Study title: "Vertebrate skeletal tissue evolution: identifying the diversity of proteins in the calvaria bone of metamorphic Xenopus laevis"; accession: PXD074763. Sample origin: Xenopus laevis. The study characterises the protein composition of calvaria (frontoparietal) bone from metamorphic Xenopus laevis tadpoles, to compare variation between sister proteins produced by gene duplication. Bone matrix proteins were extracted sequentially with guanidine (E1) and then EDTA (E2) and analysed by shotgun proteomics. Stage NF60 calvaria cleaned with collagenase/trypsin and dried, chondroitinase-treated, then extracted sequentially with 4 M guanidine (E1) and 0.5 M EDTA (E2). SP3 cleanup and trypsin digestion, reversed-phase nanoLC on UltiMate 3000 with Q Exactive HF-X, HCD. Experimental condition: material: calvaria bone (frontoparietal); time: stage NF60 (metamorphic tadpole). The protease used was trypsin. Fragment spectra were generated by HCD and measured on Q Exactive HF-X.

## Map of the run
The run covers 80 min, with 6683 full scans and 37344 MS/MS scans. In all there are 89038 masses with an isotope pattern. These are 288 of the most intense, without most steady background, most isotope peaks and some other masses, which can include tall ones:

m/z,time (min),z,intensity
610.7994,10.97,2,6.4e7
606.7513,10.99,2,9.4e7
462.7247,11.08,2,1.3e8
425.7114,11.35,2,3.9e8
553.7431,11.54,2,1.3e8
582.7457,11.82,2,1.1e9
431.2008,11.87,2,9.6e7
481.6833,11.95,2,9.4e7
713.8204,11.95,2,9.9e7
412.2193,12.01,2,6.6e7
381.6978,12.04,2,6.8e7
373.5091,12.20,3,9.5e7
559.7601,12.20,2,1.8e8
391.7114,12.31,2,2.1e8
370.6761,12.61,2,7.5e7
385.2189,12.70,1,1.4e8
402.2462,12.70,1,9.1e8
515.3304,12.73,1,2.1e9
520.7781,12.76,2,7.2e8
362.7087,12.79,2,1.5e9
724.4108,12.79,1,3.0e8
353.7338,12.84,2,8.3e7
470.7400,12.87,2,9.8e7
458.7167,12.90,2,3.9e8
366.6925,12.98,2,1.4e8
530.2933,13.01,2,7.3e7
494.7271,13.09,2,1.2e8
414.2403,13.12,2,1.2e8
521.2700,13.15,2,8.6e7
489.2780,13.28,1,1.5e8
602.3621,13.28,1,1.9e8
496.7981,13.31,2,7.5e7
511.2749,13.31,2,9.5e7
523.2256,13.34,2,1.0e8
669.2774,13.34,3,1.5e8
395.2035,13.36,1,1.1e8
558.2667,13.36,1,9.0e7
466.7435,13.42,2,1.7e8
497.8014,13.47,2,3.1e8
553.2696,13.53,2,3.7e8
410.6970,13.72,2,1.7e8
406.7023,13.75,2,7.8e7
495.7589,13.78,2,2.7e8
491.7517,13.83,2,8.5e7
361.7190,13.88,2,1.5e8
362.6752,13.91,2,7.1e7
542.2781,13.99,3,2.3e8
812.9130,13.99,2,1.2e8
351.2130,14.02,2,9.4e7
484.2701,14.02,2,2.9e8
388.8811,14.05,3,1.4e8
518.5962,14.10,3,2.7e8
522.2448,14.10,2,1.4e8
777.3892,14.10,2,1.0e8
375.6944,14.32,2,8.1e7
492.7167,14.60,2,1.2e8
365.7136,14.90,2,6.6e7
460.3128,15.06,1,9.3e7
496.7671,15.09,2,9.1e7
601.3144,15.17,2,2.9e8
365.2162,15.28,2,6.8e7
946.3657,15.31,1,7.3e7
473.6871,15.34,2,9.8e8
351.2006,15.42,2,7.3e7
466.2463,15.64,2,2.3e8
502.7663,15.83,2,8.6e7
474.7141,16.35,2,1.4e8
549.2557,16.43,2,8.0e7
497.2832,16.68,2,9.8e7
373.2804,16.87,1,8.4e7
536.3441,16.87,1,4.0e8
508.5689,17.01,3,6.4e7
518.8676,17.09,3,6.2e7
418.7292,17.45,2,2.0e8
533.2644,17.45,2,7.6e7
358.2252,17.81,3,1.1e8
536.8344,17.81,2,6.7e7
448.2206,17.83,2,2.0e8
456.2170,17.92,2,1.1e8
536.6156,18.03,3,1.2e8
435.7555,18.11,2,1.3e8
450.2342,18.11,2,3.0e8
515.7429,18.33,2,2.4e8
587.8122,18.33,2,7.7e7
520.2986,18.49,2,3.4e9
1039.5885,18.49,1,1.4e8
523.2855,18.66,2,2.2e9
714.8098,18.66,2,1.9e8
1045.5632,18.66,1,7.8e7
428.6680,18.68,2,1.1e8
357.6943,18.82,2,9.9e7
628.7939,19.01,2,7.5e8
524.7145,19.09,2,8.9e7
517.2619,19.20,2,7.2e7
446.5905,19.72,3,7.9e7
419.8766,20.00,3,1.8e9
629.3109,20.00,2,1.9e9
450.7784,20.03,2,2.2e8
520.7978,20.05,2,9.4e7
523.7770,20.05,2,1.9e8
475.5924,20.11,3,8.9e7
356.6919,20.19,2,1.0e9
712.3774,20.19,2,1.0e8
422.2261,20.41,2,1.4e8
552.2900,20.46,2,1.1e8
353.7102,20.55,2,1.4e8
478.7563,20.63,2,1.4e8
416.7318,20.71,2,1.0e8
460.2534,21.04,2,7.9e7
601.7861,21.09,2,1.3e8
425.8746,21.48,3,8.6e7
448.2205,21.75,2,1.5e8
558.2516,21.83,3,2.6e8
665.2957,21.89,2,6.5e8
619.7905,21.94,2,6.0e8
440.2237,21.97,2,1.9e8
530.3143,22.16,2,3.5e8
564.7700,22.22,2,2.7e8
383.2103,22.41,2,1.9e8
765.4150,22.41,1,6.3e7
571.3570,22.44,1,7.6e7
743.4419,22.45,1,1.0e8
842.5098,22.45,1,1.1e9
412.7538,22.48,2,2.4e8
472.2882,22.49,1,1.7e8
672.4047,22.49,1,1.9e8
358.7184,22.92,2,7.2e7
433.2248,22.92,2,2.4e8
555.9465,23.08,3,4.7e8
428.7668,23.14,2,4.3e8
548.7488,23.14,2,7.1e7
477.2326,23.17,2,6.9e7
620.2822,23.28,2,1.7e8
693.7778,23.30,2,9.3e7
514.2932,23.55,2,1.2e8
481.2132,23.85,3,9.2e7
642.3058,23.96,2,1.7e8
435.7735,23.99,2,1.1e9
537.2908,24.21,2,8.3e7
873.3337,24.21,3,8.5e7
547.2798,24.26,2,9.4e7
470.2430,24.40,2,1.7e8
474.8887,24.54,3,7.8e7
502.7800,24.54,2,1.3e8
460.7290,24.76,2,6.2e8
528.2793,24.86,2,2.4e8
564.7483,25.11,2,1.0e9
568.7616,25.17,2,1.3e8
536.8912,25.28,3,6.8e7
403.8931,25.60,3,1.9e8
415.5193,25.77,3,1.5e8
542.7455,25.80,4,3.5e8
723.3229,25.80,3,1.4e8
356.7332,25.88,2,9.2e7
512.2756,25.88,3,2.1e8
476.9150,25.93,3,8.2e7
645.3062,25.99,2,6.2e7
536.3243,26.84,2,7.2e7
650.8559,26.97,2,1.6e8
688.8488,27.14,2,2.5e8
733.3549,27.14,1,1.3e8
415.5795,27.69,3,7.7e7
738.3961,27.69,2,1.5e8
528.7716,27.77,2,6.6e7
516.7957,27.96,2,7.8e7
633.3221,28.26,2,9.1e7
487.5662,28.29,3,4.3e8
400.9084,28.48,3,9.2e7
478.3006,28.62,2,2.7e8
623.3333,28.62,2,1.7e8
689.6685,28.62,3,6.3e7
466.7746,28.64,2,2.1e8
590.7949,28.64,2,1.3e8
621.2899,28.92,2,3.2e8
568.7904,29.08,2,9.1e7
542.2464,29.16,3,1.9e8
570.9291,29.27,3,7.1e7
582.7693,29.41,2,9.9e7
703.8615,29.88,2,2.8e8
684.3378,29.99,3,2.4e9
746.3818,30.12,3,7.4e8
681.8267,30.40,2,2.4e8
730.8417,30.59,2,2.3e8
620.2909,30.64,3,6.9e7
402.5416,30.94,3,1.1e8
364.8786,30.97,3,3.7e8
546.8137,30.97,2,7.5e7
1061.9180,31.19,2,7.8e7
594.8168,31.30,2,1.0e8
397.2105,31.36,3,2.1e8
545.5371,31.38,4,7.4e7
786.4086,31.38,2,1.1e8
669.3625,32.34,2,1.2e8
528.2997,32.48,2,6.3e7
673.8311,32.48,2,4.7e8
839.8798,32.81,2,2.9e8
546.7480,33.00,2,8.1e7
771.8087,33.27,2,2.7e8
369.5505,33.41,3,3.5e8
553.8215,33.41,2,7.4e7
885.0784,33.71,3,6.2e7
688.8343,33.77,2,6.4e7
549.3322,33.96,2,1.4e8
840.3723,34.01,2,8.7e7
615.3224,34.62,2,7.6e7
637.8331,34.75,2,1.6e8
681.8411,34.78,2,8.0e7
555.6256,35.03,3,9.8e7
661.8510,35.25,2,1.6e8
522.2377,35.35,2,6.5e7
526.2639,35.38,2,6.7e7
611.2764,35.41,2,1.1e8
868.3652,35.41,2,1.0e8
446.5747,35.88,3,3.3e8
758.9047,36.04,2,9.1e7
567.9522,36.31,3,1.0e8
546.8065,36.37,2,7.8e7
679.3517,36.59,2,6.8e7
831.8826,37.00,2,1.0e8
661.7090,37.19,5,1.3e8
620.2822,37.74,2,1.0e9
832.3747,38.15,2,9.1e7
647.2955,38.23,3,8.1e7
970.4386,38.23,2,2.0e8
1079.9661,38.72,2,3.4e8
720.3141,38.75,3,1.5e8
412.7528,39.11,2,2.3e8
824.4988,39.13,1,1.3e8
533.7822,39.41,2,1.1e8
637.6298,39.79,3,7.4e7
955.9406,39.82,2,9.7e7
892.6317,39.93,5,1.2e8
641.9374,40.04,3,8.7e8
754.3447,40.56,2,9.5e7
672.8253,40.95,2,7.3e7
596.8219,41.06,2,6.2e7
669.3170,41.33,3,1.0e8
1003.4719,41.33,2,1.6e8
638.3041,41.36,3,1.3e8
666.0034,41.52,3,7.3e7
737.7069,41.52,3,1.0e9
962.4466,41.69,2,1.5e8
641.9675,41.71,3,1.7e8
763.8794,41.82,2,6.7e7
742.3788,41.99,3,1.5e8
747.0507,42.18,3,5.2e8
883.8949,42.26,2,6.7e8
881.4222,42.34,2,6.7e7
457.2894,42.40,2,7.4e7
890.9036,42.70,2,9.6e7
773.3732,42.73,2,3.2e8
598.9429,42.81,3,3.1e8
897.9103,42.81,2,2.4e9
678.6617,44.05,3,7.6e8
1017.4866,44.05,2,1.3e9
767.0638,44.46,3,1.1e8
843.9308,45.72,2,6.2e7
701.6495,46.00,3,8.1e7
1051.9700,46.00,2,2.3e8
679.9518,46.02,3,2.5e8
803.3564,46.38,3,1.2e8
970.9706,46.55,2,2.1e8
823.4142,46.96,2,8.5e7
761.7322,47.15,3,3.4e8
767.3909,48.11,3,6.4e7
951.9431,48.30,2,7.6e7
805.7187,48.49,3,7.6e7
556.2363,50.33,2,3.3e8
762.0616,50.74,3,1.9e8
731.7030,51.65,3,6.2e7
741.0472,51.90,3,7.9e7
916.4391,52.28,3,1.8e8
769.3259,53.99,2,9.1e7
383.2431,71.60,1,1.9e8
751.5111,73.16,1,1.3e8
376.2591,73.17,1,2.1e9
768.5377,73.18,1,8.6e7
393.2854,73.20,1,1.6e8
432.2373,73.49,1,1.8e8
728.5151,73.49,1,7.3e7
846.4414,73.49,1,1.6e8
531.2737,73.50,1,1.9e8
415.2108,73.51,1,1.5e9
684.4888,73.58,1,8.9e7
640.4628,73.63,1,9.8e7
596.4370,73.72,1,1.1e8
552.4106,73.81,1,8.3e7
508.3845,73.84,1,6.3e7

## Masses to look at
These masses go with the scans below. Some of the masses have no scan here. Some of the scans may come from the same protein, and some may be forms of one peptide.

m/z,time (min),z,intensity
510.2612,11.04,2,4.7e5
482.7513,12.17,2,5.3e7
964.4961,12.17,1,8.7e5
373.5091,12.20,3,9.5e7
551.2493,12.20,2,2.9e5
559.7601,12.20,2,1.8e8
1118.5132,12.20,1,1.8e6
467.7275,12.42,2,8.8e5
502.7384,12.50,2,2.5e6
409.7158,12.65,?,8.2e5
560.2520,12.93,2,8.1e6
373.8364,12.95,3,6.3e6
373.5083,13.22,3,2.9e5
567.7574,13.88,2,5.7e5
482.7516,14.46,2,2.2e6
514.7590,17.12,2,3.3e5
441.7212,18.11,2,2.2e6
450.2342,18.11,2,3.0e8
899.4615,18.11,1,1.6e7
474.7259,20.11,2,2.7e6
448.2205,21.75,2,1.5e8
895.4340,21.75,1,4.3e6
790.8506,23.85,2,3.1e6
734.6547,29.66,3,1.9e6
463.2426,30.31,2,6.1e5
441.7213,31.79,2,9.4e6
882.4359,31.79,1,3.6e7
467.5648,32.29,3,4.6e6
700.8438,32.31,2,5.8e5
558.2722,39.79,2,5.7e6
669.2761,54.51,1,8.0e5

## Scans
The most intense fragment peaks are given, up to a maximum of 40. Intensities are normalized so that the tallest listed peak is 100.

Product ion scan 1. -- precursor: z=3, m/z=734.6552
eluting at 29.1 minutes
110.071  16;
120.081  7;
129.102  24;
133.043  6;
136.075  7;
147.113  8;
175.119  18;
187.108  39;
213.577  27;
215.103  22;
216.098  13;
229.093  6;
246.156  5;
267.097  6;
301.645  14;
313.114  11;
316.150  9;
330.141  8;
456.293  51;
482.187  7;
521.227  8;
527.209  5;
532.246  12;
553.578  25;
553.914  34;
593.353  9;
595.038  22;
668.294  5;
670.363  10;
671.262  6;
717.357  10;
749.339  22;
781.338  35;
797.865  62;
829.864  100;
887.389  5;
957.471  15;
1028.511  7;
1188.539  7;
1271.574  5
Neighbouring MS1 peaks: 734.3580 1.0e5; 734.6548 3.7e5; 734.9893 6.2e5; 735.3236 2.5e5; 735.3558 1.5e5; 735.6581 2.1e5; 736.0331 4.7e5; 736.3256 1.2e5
Call: DVTNNPPEM(+15.99)C(+57.02)AGC(+57.02)FHPLAR (0.99)
Source protein: Uncharacterized protein XB22065621.S isoform X1 (XB22065621.S, A0A8J1L106)
Ions assigned:
175.12	y1 +R
246.16	y2 +A
456.29	y4 +PL
593.35	y5 +H
957.47	y8 +GC(+57.02)F
1028.51	y9 +A
1188.54	y10 +C(+57.02)
668.29	y11 2+ +M(+15.99)
781.34	y13 2+ +PE
829.86	y14 2+ +P
215.10	b2 +DV
316.15	b3 +T
1271.57	y11-CH4SO
749.34	y13-CH4SO 2+
797.87	y14-CH4SO 2+
527.21	b5-NH3
187.11	a2
216.10	internal TN
229.09	internal NN
330.14	internal TNN
110.07	imm. H
120.08	imm. F
133.04	imm. C(cam)

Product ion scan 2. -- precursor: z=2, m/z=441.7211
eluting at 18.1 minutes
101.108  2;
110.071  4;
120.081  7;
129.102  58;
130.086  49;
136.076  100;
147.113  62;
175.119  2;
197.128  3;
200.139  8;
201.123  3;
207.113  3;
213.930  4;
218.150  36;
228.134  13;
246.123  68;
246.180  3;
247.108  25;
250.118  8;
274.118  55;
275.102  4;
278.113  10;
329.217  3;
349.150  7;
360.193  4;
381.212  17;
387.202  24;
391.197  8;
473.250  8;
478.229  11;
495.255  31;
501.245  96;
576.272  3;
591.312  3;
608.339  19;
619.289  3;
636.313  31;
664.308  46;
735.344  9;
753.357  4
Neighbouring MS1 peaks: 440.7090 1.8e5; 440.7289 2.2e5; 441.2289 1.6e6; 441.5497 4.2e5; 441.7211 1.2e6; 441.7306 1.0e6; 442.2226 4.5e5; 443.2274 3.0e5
Call: (-17.03)-QYINYAK (0.99)
Source protein: Integrin-binding sialoprotein (ibsp.L, B3SXQ6)
Ions assigned:
147.11	y1 +K
218.15	y2 +A
381.21	y3 +Y
495.26	y4 +N
608.34	y5 +I
275.10	b2 +(-17.03)-QY
129.10	y1-H2O
130.09	y1-NH3
200.14	y2-H2O
201.12	y2-NH3
478.23	y4-NH3
591.31	y5-NH3
247.11	a2
360.19	a3
228.13	internal IN
250.12	internal NY-CO
278.11	internal NY
349.15	internal NYA
391.20	internal YIN
101.11	imm. K
136.08	imm. Y

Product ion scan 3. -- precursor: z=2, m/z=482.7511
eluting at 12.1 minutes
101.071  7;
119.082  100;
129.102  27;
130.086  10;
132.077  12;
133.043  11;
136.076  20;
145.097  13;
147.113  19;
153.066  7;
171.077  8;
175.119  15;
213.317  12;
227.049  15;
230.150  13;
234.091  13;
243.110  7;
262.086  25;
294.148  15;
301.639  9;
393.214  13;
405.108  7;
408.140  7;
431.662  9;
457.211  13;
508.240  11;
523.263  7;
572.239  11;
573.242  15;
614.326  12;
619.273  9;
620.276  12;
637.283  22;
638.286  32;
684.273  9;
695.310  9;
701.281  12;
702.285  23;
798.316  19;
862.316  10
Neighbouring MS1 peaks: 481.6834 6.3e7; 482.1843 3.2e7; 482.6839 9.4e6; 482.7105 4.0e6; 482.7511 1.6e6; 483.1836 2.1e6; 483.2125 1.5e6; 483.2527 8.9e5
Call: IRGDNYAR (0.99)
Source protein: Integrin-binding sialoprotein (ibsp.L, B3SXQ6)
Ions assigned:
175.12	y1 +R
523.26	y4 +NYA
638.29	y5 +D
695.31	y6 +G
620.28	y5-H2O
136.08	imm. Y

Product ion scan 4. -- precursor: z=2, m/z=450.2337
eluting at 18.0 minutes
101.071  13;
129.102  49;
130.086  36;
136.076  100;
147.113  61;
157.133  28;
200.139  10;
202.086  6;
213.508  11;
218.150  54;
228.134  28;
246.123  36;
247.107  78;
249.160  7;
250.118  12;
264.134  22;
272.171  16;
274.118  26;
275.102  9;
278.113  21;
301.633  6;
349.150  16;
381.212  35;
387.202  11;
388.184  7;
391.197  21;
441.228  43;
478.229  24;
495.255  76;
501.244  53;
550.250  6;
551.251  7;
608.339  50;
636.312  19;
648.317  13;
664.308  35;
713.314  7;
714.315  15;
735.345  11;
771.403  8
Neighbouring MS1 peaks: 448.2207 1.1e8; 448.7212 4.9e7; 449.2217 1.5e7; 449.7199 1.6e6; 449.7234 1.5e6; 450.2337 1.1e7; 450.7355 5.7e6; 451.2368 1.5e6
Compared with scan 2, the neutral mass is about 17.03 Da heavier. The peaks in common include that scan's y1, y2, y3, y4 and y5.
Call: QYINYAK (0.99)
Source protein: Integrin-binding sialoprotein (ibsp.L, B3SXQ6)
Ions assigned:
147.11	y1 +K
218.15	y2 +A
381.21	y3 +Y
495.26	y4 +N
608.34	y5 +I
771.40	y6 +Y
129.10	y1-H2O
130.09	y1-NH3
200.14	y2-H2O
478.23	y4-NH3
274.12	b2-H2O
275.10	b2-NH3
387.20	b3-H2O
388.18	b3-NH3
501.24	b4-H2O
664.31	b5-H2O
735.35	b6-H2O
101.07	a1
264.13	a2
441.23	p-H2O 2+
228.13	internal IN
250.12	internal NY-CO
278.11	internal NY
349.15	internal NYA
391.20	internal YIN
136.08	imm. Y

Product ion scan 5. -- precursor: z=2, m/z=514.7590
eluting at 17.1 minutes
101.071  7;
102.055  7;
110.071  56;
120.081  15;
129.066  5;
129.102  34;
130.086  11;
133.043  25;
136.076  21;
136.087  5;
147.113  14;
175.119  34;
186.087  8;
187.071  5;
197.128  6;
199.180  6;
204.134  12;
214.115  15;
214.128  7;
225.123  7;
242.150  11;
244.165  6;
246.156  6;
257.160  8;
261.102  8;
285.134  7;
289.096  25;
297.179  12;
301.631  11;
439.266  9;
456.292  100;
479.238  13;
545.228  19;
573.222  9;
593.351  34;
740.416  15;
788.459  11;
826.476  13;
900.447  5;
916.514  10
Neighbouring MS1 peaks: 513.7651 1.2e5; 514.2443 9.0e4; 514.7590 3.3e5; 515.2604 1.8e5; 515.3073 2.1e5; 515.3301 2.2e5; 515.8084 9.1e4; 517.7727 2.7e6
Compared with scan 1, this peptide measures about 1173.44 Da lighter. The peaks in common include that scan's y1, y2, y4 and y5.
Call: AGC(+57.02)FHPLAR (0.99)
Source protein: Uncharacterized protein XB22065621.S isoform X1 (XB22065621.S, A0A8J1L106)
Ions assigned:
175.12	y1 +R
246.16	y2 +A
456.29	y4 +PL
593.35	y5 +H
297.18	y5 2+
740.42	y6 +F
900.45	y7 +C(+57.02)
479.24	y8 2+ +G
129.07	b2 +AG
289.10	b3 +C(+57.02)
573.22	b5 +FH
439.27	y4-NH3
101.07	a2
261.10	a3
545.23	a5
285.13	internal FH
110.07	imm. H
120.08	imm. F
133.04	imm. C(cam)

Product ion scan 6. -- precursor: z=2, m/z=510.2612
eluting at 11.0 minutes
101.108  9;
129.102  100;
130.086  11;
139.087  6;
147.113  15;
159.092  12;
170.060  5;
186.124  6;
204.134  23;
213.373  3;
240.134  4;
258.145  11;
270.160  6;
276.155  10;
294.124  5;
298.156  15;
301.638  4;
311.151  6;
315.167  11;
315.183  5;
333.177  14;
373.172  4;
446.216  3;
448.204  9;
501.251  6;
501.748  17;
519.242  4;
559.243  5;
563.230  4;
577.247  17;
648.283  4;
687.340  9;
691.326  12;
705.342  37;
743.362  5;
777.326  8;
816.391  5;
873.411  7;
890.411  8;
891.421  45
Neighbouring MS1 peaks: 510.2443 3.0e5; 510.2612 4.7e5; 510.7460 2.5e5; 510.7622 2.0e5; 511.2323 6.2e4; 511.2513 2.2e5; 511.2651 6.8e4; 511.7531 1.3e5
Call: KWKEDEGK (0.99)
Source protein: Integrin-binding sialoprotein (ibsp.L, B3SXQ6)
Ions assigned:
147.11	y1 +K
204.13	y2 +G
333.18	y3 +E
448.20	y4 +D
577.25	y5 +E
705.34	y6 +K
891.42	y7 +W
446.22	y7 2+
315.18	b2 +KW
687.34	b5 +KED
816.39	b6 +E
873.41	b7 +G
129.10	y1-H2O
130.09	y1-NH3
186.12	y2-H2O
315.17	y3-H2O
298.16	b2-NH3
101.11	a1
501.25	p-H2O 2+
501.75	p-NH3 2+
240.13	internal KE-H2O
258.15	internal KE
373.17	internal KED
159.09	imm. W

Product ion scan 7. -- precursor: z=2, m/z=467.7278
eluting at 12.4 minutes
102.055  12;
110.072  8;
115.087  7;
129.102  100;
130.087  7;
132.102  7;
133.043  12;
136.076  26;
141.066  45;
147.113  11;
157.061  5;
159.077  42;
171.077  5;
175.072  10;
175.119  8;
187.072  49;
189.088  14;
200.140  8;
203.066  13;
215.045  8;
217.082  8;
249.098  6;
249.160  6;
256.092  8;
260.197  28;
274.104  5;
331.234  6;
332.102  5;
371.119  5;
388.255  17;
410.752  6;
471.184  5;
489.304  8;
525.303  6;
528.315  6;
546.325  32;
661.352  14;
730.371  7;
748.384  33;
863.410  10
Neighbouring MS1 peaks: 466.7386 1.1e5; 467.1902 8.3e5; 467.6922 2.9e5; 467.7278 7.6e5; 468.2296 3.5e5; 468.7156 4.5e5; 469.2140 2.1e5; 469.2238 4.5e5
Call: ADSDGTGAKL (0.99)
Source protein: Integrin-binding sialoprotein (ibsp.L, B3SXQ6)
Ions assigned:
132.10	y1 +L
260.20	y2 +K
331.23	y3 +A
388.26	y4 +G
489.30	y5 +T
546.33	y6 +G
661.35	y7 +D
748.38	y8 +S
863.41	y9 +D
187.07	b2 +AD
274.10	b3 +S
528.32	y6-H2O
730.37	y8-H2O
256.09	b3-H2O
371.12	b4-H2O
159.08	a2
175.07	internal DS-CO
200.14	internal AK
203.07	internal DS

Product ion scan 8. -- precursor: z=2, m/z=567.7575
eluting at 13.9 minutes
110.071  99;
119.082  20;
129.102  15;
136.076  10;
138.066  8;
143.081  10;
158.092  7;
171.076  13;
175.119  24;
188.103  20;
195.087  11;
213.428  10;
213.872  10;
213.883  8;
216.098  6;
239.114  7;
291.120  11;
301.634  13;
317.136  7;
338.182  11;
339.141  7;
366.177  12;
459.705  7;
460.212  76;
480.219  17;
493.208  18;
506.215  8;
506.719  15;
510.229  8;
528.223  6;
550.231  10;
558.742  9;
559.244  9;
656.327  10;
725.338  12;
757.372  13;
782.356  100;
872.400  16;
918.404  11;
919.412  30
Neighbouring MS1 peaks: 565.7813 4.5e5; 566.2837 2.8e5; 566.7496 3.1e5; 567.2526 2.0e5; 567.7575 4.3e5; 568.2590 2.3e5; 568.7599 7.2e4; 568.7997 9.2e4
Call: NTHGSH(+15.99)FYR (0.70); something else (0.30)
Source protein: Integrin-binding sialoprotein (ibsp.L, B3SXQ6), if the peptide is right
Ions assigned:
175.12	y1 +R
338.18	y2 +Y
725.34	y5 +SH(+15.99)F
782.36	y6 +G
919.41	y7 +H
460.21	y7 2+
216.10	b2 +NT
158.09	y1-NH3
188.10	a2
559.24	p-NH3 2+
195.09	internal HG
239.11	internal TH
110.07	imm. H
136.08	imm. Y

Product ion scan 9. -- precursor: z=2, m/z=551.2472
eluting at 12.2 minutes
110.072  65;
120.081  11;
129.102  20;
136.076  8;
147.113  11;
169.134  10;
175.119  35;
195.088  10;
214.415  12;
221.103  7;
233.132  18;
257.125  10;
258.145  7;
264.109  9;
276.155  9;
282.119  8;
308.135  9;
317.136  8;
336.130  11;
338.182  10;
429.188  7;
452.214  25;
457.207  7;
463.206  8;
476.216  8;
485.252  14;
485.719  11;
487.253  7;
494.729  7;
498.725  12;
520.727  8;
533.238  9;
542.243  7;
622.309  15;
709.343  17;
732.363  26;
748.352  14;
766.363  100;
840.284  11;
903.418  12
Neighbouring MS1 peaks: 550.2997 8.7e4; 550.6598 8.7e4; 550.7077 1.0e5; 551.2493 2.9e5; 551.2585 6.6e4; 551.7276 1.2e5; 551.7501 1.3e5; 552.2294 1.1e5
Call: N(-17.03)THGSHFYR (0.75); something else (0.25)
Source protein: Integrin-binding sialoprotein (ibsp.L, B3SXQ6), if the peptide is right
Ions assigned:
175.12	y1 +R
338.18	y2 +Y
485.25	y3 +F
622.31	y4 +H
709.34	y5 +S
766.36	y6 +G
903.42	y7 +H
452.21	y7 2+
336.13	b3 +N(-17.03)TH
748.35	y6-H2O
308.14	a3
542.24	p-H2O 2+
195.09	internal HG
264.11	internal HGS-H2O
282.12	internal HGS
429.19	internal GSHF
110.07	imm. H
120.08	imm. F
136.08	imm. Y

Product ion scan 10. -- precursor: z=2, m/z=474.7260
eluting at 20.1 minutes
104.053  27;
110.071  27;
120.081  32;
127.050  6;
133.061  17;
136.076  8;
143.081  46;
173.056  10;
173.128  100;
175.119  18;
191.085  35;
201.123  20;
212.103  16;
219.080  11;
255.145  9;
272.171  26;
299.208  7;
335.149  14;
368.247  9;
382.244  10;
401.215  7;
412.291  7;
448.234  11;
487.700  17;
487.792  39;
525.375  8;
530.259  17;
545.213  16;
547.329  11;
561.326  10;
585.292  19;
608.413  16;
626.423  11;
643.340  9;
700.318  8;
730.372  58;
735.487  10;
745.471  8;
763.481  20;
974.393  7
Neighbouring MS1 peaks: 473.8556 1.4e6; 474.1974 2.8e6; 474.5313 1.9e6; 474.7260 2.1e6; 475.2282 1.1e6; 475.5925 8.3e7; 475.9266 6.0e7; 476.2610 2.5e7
Call: SMSLEEPR (0.99)
Source protein: Uncharacterized protein XB22065621.S isoform X1 (XB22065621.S, A0A8J1L106)
Ions assigned:
175.12	y1 +R
272.17	y2 +P
401.22	y3 +E
530.26	y4 +E
643.34	y5 +L
730.37	y6 +S
219.08	b2 +SM
255.15	y2-NH3
191.09	a2
104.05	imm. M

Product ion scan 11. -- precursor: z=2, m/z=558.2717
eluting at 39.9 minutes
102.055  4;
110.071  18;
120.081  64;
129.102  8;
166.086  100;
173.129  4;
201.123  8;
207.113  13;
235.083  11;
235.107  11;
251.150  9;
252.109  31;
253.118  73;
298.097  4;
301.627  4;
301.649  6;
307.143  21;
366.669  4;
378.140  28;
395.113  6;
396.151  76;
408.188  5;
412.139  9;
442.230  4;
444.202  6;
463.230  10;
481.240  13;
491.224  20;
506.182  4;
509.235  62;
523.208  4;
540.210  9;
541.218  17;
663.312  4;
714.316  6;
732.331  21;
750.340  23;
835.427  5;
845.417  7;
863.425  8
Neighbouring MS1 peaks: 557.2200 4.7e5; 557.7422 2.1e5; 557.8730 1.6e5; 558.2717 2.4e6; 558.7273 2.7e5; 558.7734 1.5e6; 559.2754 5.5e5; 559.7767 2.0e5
Call: EEHLPGSLSF (0.99)
Source protein: Uncharacterized protein XB22065621.S isoform X1 (XB22065621.S, A0A8J1L106)
Ions assigned:
166.09	y1 +F
253.12	y2 +S
396.15	b3 +EEH
509.24	b4 +L
663.31	b6 +PG
750.34	b7 +S
863.43	b8 +L
235.11	y2-H2O
378.14	b3-H2O
491.22	b4-H2O
732.33	b7-H2O
366.67	b7-H2O 2+
845.42	b8-H2O
102.06	a1
481.24	a4
835.43	a8
173.13	internal SL-CO
201.12	internal SL
251.15	internal HL
442.23	internal PGSLS
110.07	imm. H
120.08	imm. F

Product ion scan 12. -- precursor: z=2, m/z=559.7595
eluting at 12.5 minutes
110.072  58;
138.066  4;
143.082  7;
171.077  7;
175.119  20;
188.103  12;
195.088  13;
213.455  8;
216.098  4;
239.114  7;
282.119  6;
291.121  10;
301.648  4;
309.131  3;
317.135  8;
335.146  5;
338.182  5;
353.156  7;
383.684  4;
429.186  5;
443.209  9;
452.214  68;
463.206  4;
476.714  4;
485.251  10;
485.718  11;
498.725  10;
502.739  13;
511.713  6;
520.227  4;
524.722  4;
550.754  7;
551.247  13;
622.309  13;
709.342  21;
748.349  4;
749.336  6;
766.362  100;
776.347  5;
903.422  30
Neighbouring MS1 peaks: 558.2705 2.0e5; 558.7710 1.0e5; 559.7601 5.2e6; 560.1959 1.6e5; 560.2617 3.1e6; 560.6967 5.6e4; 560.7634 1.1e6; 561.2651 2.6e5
Call: NTHGSHFYR (0.99)
Source protein: Integrin-binding sialoprotein (ibsp.L, B3SXQ6)
Ions assigned:
175.12	y1 +R
338.18	y2 +Y
485.25	y3 +F
622.31	y4 +H
709.34	y5 +S
766.36	y6 +G
383.68	y6 2+
903.42	y7 +H
452.21	y7 2+
502.74	y8 2+ +T
216.10	b2 +NT
353.16	b3 +H
748.35	y6-H2O
749.34	y6-NH3
443.21	y7-H2O 2+
335.15	b3-H2O
188.10	a2
550.75	p-H2O 2+
551.25	p-NH3 2+
195.09	internal HG
239.11	internal TH
282.12	internal HGS
429.19	internal GSHF
110.07	imm. H

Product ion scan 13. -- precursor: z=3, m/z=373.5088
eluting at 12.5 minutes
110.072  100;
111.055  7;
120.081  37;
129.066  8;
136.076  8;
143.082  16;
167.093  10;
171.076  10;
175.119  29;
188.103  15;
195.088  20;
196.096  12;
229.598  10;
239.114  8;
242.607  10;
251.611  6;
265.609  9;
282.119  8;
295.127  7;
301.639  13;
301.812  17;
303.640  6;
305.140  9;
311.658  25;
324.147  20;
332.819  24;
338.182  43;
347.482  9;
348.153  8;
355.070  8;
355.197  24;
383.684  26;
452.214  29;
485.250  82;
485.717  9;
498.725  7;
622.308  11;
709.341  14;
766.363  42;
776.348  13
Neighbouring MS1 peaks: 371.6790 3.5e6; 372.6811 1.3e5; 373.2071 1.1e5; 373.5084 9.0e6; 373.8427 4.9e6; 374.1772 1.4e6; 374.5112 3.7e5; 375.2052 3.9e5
The same neutral mass as scan 12, in a different charge state and at about the same time. The peaks in common include scan 12's y1, y2, y3, y4, y5, y6, y6 2+ and y7 2+.
Call: NTHGSHFYR (0.99)
Source protein: Integrin-binding sialoprotein (ibsp.L, B3SXQ6)
Ions assigned:
175.12	y1 +R
338.18	y2 +Y
485.25	y3 +F
622.31	y4 +H
311.66	y4 2+
709.34	y5 +S
766.36	y6 +G
383.68	y6 2+
452.21	y7 2+ +H
301.81	y7 3+
188.10	a2
167.09	internal HG-CO
195.09	internal HG
239.11	internal TH
282.12	internal HGS
110.07	imm. H
120.08	imm. F
136.08	imm. Y

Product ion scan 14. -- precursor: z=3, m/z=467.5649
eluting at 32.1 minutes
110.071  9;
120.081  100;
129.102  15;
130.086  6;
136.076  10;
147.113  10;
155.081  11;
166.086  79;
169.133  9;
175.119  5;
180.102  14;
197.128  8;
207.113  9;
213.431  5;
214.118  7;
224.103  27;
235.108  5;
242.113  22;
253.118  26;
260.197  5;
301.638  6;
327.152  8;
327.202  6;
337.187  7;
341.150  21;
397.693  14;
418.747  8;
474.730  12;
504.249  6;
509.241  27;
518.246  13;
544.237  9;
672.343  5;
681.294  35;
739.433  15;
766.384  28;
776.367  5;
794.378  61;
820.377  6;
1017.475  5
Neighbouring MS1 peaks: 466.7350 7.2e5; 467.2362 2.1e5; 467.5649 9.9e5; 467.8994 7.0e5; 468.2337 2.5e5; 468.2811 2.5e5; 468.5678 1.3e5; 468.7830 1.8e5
Relative to scan 11, this peptide measures about 285.14 Da heavier. Recurring here: scan 11's y1 and y2. Shifted by that mass: scan 11's b3 to 681.29 (b5 here), b4 to 794.38 (b6 here).
Call: EREEHLPGSLSF (0.99)
Source protein: Uncharacterized protein XB22065621.S isoform X1 (XB22065621.S, A0A8J1L106)
Ions assigned:
166.09	y1 +F
253.12	y2 +S
544.24	b4
681.29	b5 +H
341.15	b5 2+
794.38	b6 +L
397.69	b6 2+
474.73	b8 2+ +PG
518.25	b9 2+ +S
235.11	y2-H2O
776.37	b6-H2O
1017.48	b9-H2O
509.24	b9-H2O 2+
766.38	a6
155.08	internal PG
224.10	internal PGS-H2O
242.11	internal PGS
110.07	imm. H
120.08	imm. F

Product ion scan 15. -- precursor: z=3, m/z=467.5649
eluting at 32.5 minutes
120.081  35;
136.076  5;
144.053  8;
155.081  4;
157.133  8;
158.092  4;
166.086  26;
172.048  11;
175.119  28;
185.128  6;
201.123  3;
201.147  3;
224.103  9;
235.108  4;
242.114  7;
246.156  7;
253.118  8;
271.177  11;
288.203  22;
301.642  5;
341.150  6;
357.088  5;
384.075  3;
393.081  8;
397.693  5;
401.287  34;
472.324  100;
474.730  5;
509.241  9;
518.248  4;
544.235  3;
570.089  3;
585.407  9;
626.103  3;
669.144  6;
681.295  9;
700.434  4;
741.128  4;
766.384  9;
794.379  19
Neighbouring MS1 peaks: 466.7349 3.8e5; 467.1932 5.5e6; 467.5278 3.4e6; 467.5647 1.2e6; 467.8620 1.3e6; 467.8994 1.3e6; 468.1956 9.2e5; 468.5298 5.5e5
The same precursor as scan 14 and at about the same time. Recurring here: scan 14's b5, b5 2+, b6, b6 2+, b8 2+, b9 2+, y1 and y2.
Call: EREEHLPGSLSF (0.99)
Source protein: Uncharacterized protein XB22065621.S isoform X1 (XB22065621.S, A0A8J1L106)
Ions assigned:
166.09	y1 +F
253.12	y2 +S
544.24	b4
681.30	b5 +H
341.15	b5 2+
794.38	b6 +L
397.69	b6 2+
474.73	b8 2+ +PG
518.25	b9 2+ +S
235.11	y2-H2O
509.24	b9-H2O 2+
766.38	a6
224.10	internal PGS-H2O
242.11	internal PGS
120.08	imm. F

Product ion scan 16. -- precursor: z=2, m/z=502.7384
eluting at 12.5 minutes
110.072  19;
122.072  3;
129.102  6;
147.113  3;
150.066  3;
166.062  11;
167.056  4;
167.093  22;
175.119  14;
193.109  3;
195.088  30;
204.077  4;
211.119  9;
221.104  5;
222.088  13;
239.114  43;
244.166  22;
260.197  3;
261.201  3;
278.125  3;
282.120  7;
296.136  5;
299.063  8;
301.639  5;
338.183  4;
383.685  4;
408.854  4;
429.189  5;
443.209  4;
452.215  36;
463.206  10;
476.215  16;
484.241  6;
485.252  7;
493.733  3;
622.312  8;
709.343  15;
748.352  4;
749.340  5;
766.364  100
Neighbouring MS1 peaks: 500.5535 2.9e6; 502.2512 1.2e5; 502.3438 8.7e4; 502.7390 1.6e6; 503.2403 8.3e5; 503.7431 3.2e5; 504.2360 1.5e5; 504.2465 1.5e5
Against scan 12, the neutral mass is about 114.04 Da lighter. Shared peaks include scan 12's y1, y2, y3, y4, y5, y6, y6 2+ and y7 2+. Moved by the same mass: scan 12's b3 to 239.11 (b2 here).
Call: THGSHFYR (0.99)
Source protein: Integrin-binding sialoprotein (ibsp.L, B3SXQ6)
Ions assigned:
175.12	y1 +R
338.18	y2 +Y
485.25	y3 +F
622.31	y4 +H
709.34	y5 +S
766.36	y6 +G
383.69	y6 2+
452.22	y7 2+ +H
239.11	b2 +TH
296.14	b3 +G
748.35	y6-H2O
749.34	y6-NH3
443.21	y7-H2O 2+
221.10	b2-H2O
278.13	b3-H2O
211.12	a2
493.73	p-H2O 2+
167.09	internal HG-CO
195.09	internal HG
282.12	internal HGS
429.19	internal GSHF
110.07	imm. H

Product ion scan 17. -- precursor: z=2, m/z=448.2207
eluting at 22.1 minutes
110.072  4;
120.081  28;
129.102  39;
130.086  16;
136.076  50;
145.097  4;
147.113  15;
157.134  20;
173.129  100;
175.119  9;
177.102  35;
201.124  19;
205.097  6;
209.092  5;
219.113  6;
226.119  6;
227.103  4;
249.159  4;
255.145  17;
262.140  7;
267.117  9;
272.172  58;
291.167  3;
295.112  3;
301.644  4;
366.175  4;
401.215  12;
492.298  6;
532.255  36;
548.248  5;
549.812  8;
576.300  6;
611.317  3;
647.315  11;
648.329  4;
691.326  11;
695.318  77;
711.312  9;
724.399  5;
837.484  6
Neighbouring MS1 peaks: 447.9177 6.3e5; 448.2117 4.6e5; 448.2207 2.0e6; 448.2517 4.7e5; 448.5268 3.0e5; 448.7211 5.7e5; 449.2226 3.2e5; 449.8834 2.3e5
Call: SLYMEPR (0.95)
Source protein: Integrin-binding sialoprotein (ibsp.L, B3SXQ6)
Ions assigned:
175.12	y1 +R
272.17	y2 +P
401.22	y3 +E
532.26	y4 +M
695.32	y5 +Y
201.12	b2 +SL
255.15	y2-NH3
173.13	a2
209.09	internal EP-H2O
227.10	internal EP
267.12	internal YM-CO
295.11	internal YM
136.08	imm. Y

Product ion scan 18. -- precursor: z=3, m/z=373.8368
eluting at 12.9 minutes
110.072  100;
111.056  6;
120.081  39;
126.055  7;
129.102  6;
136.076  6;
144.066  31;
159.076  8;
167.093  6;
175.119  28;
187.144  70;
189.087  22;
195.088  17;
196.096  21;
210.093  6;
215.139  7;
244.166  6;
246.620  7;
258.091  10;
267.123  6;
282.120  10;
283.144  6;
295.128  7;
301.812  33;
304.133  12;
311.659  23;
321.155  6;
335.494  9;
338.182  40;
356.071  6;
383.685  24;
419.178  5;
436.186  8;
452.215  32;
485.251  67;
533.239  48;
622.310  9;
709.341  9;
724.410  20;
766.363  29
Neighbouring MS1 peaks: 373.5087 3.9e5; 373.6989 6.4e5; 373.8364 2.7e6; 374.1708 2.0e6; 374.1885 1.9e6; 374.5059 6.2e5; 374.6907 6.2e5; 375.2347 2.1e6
Compared with scan 13, this peptide measures about 0.98 Da heavier. The peaks in common include that scan's y3, y4, y4 2+, y5, y6, y6 2+, y7 2+ and y7 3+.
Call: N(+0.98)THGSHFYR (0.95)
Source protein: Integrin-binding sialoprotein (ibsp.L, B3SXQ6)
Ions assigned:
175.12	y1 +R
338.18	y2 +Y
485.25	y3 +F
622.31	y4 +H
311.66	y4 2+
709.34	y5 +S
766.36	y6 +G
383.69	y6 2+
452.22	y7 2+ +H
301.81	y7 3+
335.49	y8 3+ +T
321.16	y2-NH3
189.09	a2
167.09	internal HG-CO
195.09	internal HG
282.12	internal HGS
419.18	internal HGSH
110.07	imm. H
120.08	imm. F
136.08	imm. Y

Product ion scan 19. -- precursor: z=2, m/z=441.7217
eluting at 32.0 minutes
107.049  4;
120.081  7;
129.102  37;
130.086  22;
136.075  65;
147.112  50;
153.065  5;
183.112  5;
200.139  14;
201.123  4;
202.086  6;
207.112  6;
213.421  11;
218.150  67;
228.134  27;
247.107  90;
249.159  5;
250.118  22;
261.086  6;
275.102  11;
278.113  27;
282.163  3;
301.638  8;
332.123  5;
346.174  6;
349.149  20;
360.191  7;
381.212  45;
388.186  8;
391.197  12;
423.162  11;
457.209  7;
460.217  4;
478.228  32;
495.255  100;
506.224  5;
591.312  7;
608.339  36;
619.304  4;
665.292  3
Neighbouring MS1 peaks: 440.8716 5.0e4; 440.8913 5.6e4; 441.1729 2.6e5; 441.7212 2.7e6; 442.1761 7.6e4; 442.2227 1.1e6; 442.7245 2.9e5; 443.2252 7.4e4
Same precursor as scan 2, but 14 min later. The peaks in common include that scan's b2, y1, y2, y3, y4 and y5.
Call: (-17.03)-QYINYAK (0.99)
Source protein: Integrin-binding sialoprotein (ibsp.L, B3SXQ6)
Ions assigned:
147.11	y1 +K
218.15	y2 +A
381.21	y3 +Y
495.26	y4 +N
608.34	y5 +I
275.10	b2 +(-17.03)-QY
388.19	b3 +I
665.29	b5 +NY
129.10	y1-H2O
130.09	y1-NH3
200.14	y2-H2O
201.12	y2-NH3
478.23	y4-NH3
591.31	y5-NH3
247.11	a2
360.19	a3
228.13	internal IN
250.12	internal NY-CO
278.11	internal NY
349.15	internal NYA
391.20	internal YIN
136.08	imm. Y

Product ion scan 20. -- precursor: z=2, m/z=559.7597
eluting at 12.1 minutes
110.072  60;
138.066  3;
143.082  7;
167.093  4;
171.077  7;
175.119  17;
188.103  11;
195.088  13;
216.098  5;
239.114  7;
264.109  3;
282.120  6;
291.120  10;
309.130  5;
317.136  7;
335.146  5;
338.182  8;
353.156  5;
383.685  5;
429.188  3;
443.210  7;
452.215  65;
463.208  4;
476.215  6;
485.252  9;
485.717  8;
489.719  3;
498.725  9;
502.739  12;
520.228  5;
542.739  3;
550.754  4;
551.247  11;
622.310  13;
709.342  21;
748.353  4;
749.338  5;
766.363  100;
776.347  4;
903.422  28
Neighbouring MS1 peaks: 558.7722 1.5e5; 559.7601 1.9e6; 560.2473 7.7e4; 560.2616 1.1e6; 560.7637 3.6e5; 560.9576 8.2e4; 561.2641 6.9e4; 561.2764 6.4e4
The same neutral mass as scan 13, in a different charge state and at about the same time. Shared peaks include that scan's y1, y2, y3, y4, y5, y6, y6 2+ and y7 2+.
Call: NTHGSHFYR (0.99)
Source protein: Integrin-binding sialoprotein (ibsp.L, B3SXQ6)
Ions assigned:
175.12	y1 +R
338.18	y2 +Y
485.25	y3 +F
622.31	y4 +H
709.34	y5 +S
766.36	y6 +G
383.69	y6 2+
903.42	y7 +H
452.22	y7 2+
502.74	y8 2+ +T
216.10	b2 +NT
353.16	b3 +H
748.35	y6-H2O
749.34	y6-NH3
443.21	y7-H2O 2+
335.15	b3-H2O
188.10	a2
550.75	p-H2O 2+
551.25	p-NH3 2+
167.09	internal HG-CO
195.09	internal HG
239.11	internal TH
264.11	internal HGS-H2O
282.12	internal HGS
429.19	internal GSHF
110.07	imm. H

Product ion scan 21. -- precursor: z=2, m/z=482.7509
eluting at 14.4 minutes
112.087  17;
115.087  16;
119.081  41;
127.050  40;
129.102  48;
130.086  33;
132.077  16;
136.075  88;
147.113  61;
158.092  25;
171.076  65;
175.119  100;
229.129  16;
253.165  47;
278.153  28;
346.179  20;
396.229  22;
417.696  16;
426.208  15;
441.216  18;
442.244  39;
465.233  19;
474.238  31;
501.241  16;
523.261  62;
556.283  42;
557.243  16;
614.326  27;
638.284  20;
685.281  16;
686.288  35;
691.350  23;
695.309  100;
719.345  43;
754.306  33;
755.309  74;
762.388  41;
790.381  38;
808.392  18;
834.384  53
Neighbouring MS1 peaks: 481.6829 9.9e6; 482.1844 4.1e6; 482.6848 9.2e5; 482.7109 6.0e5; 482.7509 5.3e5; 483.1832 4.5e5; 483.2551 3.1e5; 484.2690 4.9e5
The same precursor as scan 3, but 2 min later. The peaks in common include that scan's y1, y4, y5 and y6.
Call: IRGDNYAR (0.99)
Source protein: Integrin-binding sialoprotein (ibsp.L, B3SXQ6)
Ions assigned:
175.12	y1 +R
523.26	y4 +NYA
638.28	y5 +D
695.31	y6 +G
426.21	y7 2+ +R
442.24	b4
556.28	b5 +N
719.35	b6 +Y
790.38	b7 +A
158.09	y1-NH3
229.13	y2-NH3
834.38	y7-NH3
417.70	y7-NH3 2+
253.17	b2-NH3
691.35	a6
762.39	a7
474.24	p-NH3 2+
112.09	imm. R-NH3
136.08	imm. Y

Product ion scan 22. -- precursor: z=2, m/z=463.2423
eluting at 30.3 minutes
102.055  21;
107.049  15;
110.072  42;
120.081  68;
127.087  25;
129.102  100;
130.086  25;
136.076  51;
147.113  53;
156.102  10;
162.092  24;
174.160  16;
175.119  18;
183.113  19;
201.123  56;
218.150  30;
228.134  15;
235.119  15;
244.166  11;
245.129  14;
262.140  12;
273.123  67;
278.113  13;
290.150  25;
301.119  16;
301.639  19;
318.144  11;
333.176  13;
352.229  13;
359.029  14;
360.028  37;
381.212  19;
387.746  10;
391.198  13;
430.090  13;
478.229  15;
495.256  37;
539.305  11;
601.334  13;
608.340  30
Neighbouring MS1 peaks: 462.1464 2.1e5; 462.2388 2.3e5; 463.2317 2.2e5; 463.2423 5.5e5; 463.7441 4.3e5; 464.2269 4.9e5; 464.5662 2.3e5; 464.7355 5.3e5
Against scan 4, this peptide measures about 26.02 Da heavier. Recurring here: scan 4's y1, y2, y3, y4 and y5.
Call: (+26.02)-QYINYAK (0.85); something else (0.15)
Source protein: Integrin-binding sialoprotein (ibsp.L, B3SXQ6)
Ions assigned:
147.11	y1 +K
218.15	y2 +A
381.21	y3 +Y
495.26	y4 +N
608.34	y5 +I
318.14	b2 +(+26.02)-QY
129.10	y1-H2O
130.09	y1-NH3
201.12	y2-NH3
478.23	y4-NH3
301.12	b2-NH3
127.09	a1
290.15	a2
391.20	internal YIN
136.08	imm. Y

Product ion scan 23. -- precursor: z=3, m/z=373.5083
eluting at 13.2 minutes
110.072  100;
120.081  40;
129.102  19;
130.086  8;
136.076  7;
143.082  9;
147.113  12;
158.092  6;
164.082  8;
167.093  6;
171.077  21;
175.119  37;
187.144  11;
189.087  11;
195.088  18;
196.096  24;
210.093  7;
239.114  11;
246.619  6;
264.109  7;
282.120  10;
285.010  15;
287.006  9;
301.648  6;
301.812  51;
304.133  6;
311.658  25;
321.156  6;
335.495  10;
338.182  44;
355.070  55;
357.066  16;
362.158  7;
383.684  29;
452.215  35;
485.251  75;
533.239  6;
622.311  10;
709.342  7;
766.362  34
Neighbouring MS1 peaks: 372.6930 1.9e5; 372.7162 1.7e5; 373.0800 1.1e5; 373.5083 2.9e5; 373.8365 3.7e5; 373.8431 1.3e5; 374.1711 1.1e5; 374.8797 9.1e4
Same neutral mass as scan 12, at another charge. Recurring here: that scan's y1, y2, y3, y4, y5, y6, y6 2+ and y7 2+.
Call: NTHGSHFYR (0.99)
Source protein: Integrin-binding sialoprotein (ibsp.L, B3SXQ6)
Ions assigned:
175.12	y1 +R
338.18	y2 +Y
485.25	y3 +F
622.31	y4 +H
311.66	y4 2+
709.34	y5 +S
766.36	y6 +G
383.68	y6 2+
452.22	y7 2+ +H
301.81	y7 3+
335.50	y8 3+ +T
158.09	y1-NH3
321.16	y2-NH3
167.09	internal HG-CO
195.09	internal HG
239.11	internal TH
264.11	internal HGS-H2O
282.12	internal HGS
110.07	imm. H
120.08	imm. F
136.08	imm. Y

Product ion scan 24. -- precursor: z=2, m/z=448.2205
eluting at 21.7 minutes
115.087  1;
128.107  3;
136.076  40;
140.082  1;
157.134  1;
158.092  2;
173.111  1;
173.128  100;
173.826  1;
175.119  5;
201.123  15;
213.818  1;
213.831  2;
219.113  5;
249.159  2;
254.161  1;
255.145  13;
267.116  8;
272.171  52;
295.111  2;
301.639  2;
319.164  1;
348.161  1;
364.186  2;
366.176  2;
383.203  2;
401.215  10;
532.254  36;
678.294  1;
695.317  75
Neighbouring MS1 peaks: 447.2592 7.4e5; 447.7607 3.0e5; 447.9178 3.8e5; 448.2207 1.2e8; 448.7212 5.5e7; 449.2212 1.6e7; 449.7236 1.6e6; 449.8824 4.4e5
Same precursor as scan 17 and at about the same time. The peaks in common include scan 17's b2, y1, y2, y3, y4 and y5.
Call: SLYMEPR (0.99)
Source protein: Integrin-binding sialoprotein (ibsp.L, B3SXQ6)
Ions assigned:
175.12	y1 +R
272.17	y2 +P
401.22	y3 +E
532.25	y4 +M
695.32	y5 +Y
348.16	y5 2+
201.12	b2 +SL
364.19	b3 +Y
158.09	y1-NH3
254.16	y2-H2O
255.15	y2-NH3
383.20	y3-H2O
678.29	y5-NH3
173.13	a2
267.12	internal YM-CO
295.11	internal YM
136.08	imm. Y

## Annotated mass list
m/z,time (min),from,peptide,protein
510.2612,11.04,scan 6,KWKEDEGK,ibsp.L
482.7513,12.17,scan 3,IRGDNYAR,ibsp.L
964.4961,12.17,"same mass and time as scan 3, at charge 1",IRGDNYAR,ibsp.L
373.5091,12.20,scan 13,NTHGSHFYR,ibsp.L
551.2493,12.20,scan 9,N(-17.03)THGSHFYR (uncertain),"ibsp.L, if the peptide is right"
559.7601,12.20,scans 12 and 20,NTHGSHFYR,ibsp.L
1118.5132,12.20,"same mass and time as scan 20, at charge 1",NTHGSHFYR,ibsp.L
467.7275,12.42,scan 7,ADSDGTGAKL,ibsp.L
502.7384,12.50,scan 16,THGSHFYR,ibsp.L
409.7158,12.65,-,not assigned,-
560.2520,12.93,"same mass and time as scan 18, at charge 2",N(+0.98)THGSHFYR,ibsp.L
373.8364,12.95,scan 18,N(+0.98)THGSHFYR,ibsp.L
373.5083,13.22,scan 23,NTHGSHFYR,ibsp.L
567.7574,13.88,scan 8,NTHGSH(+15.99)FYR (uncertain),"ibsp.L, if the peptide is right"
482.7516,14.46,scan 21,IRGDNYAR,ibsp.L
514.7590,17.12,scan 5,AGC(+57.02)FHPLAR,Uncharacterized protein XB22065621.S isoform X1 (A0A8J1L106)
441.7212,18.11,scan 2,(-17.03)-QYINYAK,ibsp.L
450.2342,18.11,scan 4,QYINYAK,ibsp.L
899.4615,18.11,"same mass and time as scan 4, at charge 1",QYINYAK,ibsp.L
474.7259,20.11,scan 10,SMSLEEPR,Uncharacterized protein XB22065621.S isoform X1 (A0A8J1L106)
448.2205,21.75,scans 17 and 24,SLYMEPR,ibsp.L
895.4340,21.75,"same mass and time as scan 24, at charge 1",SLYMEPR,ibsp.L
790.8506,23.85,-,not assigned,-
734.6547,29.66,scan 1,DVTNNPPEM(+15.99)C(+57.02)AGC(+57.02)FHPLAR,Uncharacterized protein XB22065621.S isoform X1 (A0A8J1L106)
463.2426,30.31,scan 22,(+26.02)-QYINYAK,ibsp.L
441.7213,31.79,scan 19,(-17.03)-QYINYAK,ibsp.L
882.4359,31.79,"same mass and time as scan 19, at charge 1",(-17.03)-QYINYAK,ibsp.L
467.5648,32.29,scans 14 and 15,EREEHLPGSLSF,Uncharacterized protein XB22065621.S isoform X1 (A0A8J1L106)
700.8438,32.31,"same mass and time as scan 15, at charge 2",EREEHLPGSLSF,Uncharacterized protein XB22065621.S isoform X1 (A0A8J1L106)
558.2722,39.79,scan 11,EEHLPGSLSF,Uncharacterized protein XB22065621.S isoform X1 (A0A8J1L106)
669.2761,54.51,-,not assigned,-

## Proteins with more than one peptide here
- Scans 1, 5, 10, 11, 14 and 15: 5 peptides of Uncharacterized protein XB22065621.S isoform X1 (XB22065621.S, A0A8J1L106). These scans cover residues 186-204 and 256-275 of its 306 residues.
- Scans 2, 3, 4, 6, 7, 12, 13, 16, 17, 18, 19, 20, 21, 22, 23 and 24: 7 peptides of Integrin-binding sialoprotein (ibsp.L, B3SXQ6). These scans cover residues 25-32, 37-52, 55-61, 87-96 and 234-241 of its 264 residues. Scans 8 and 9 may belong here too.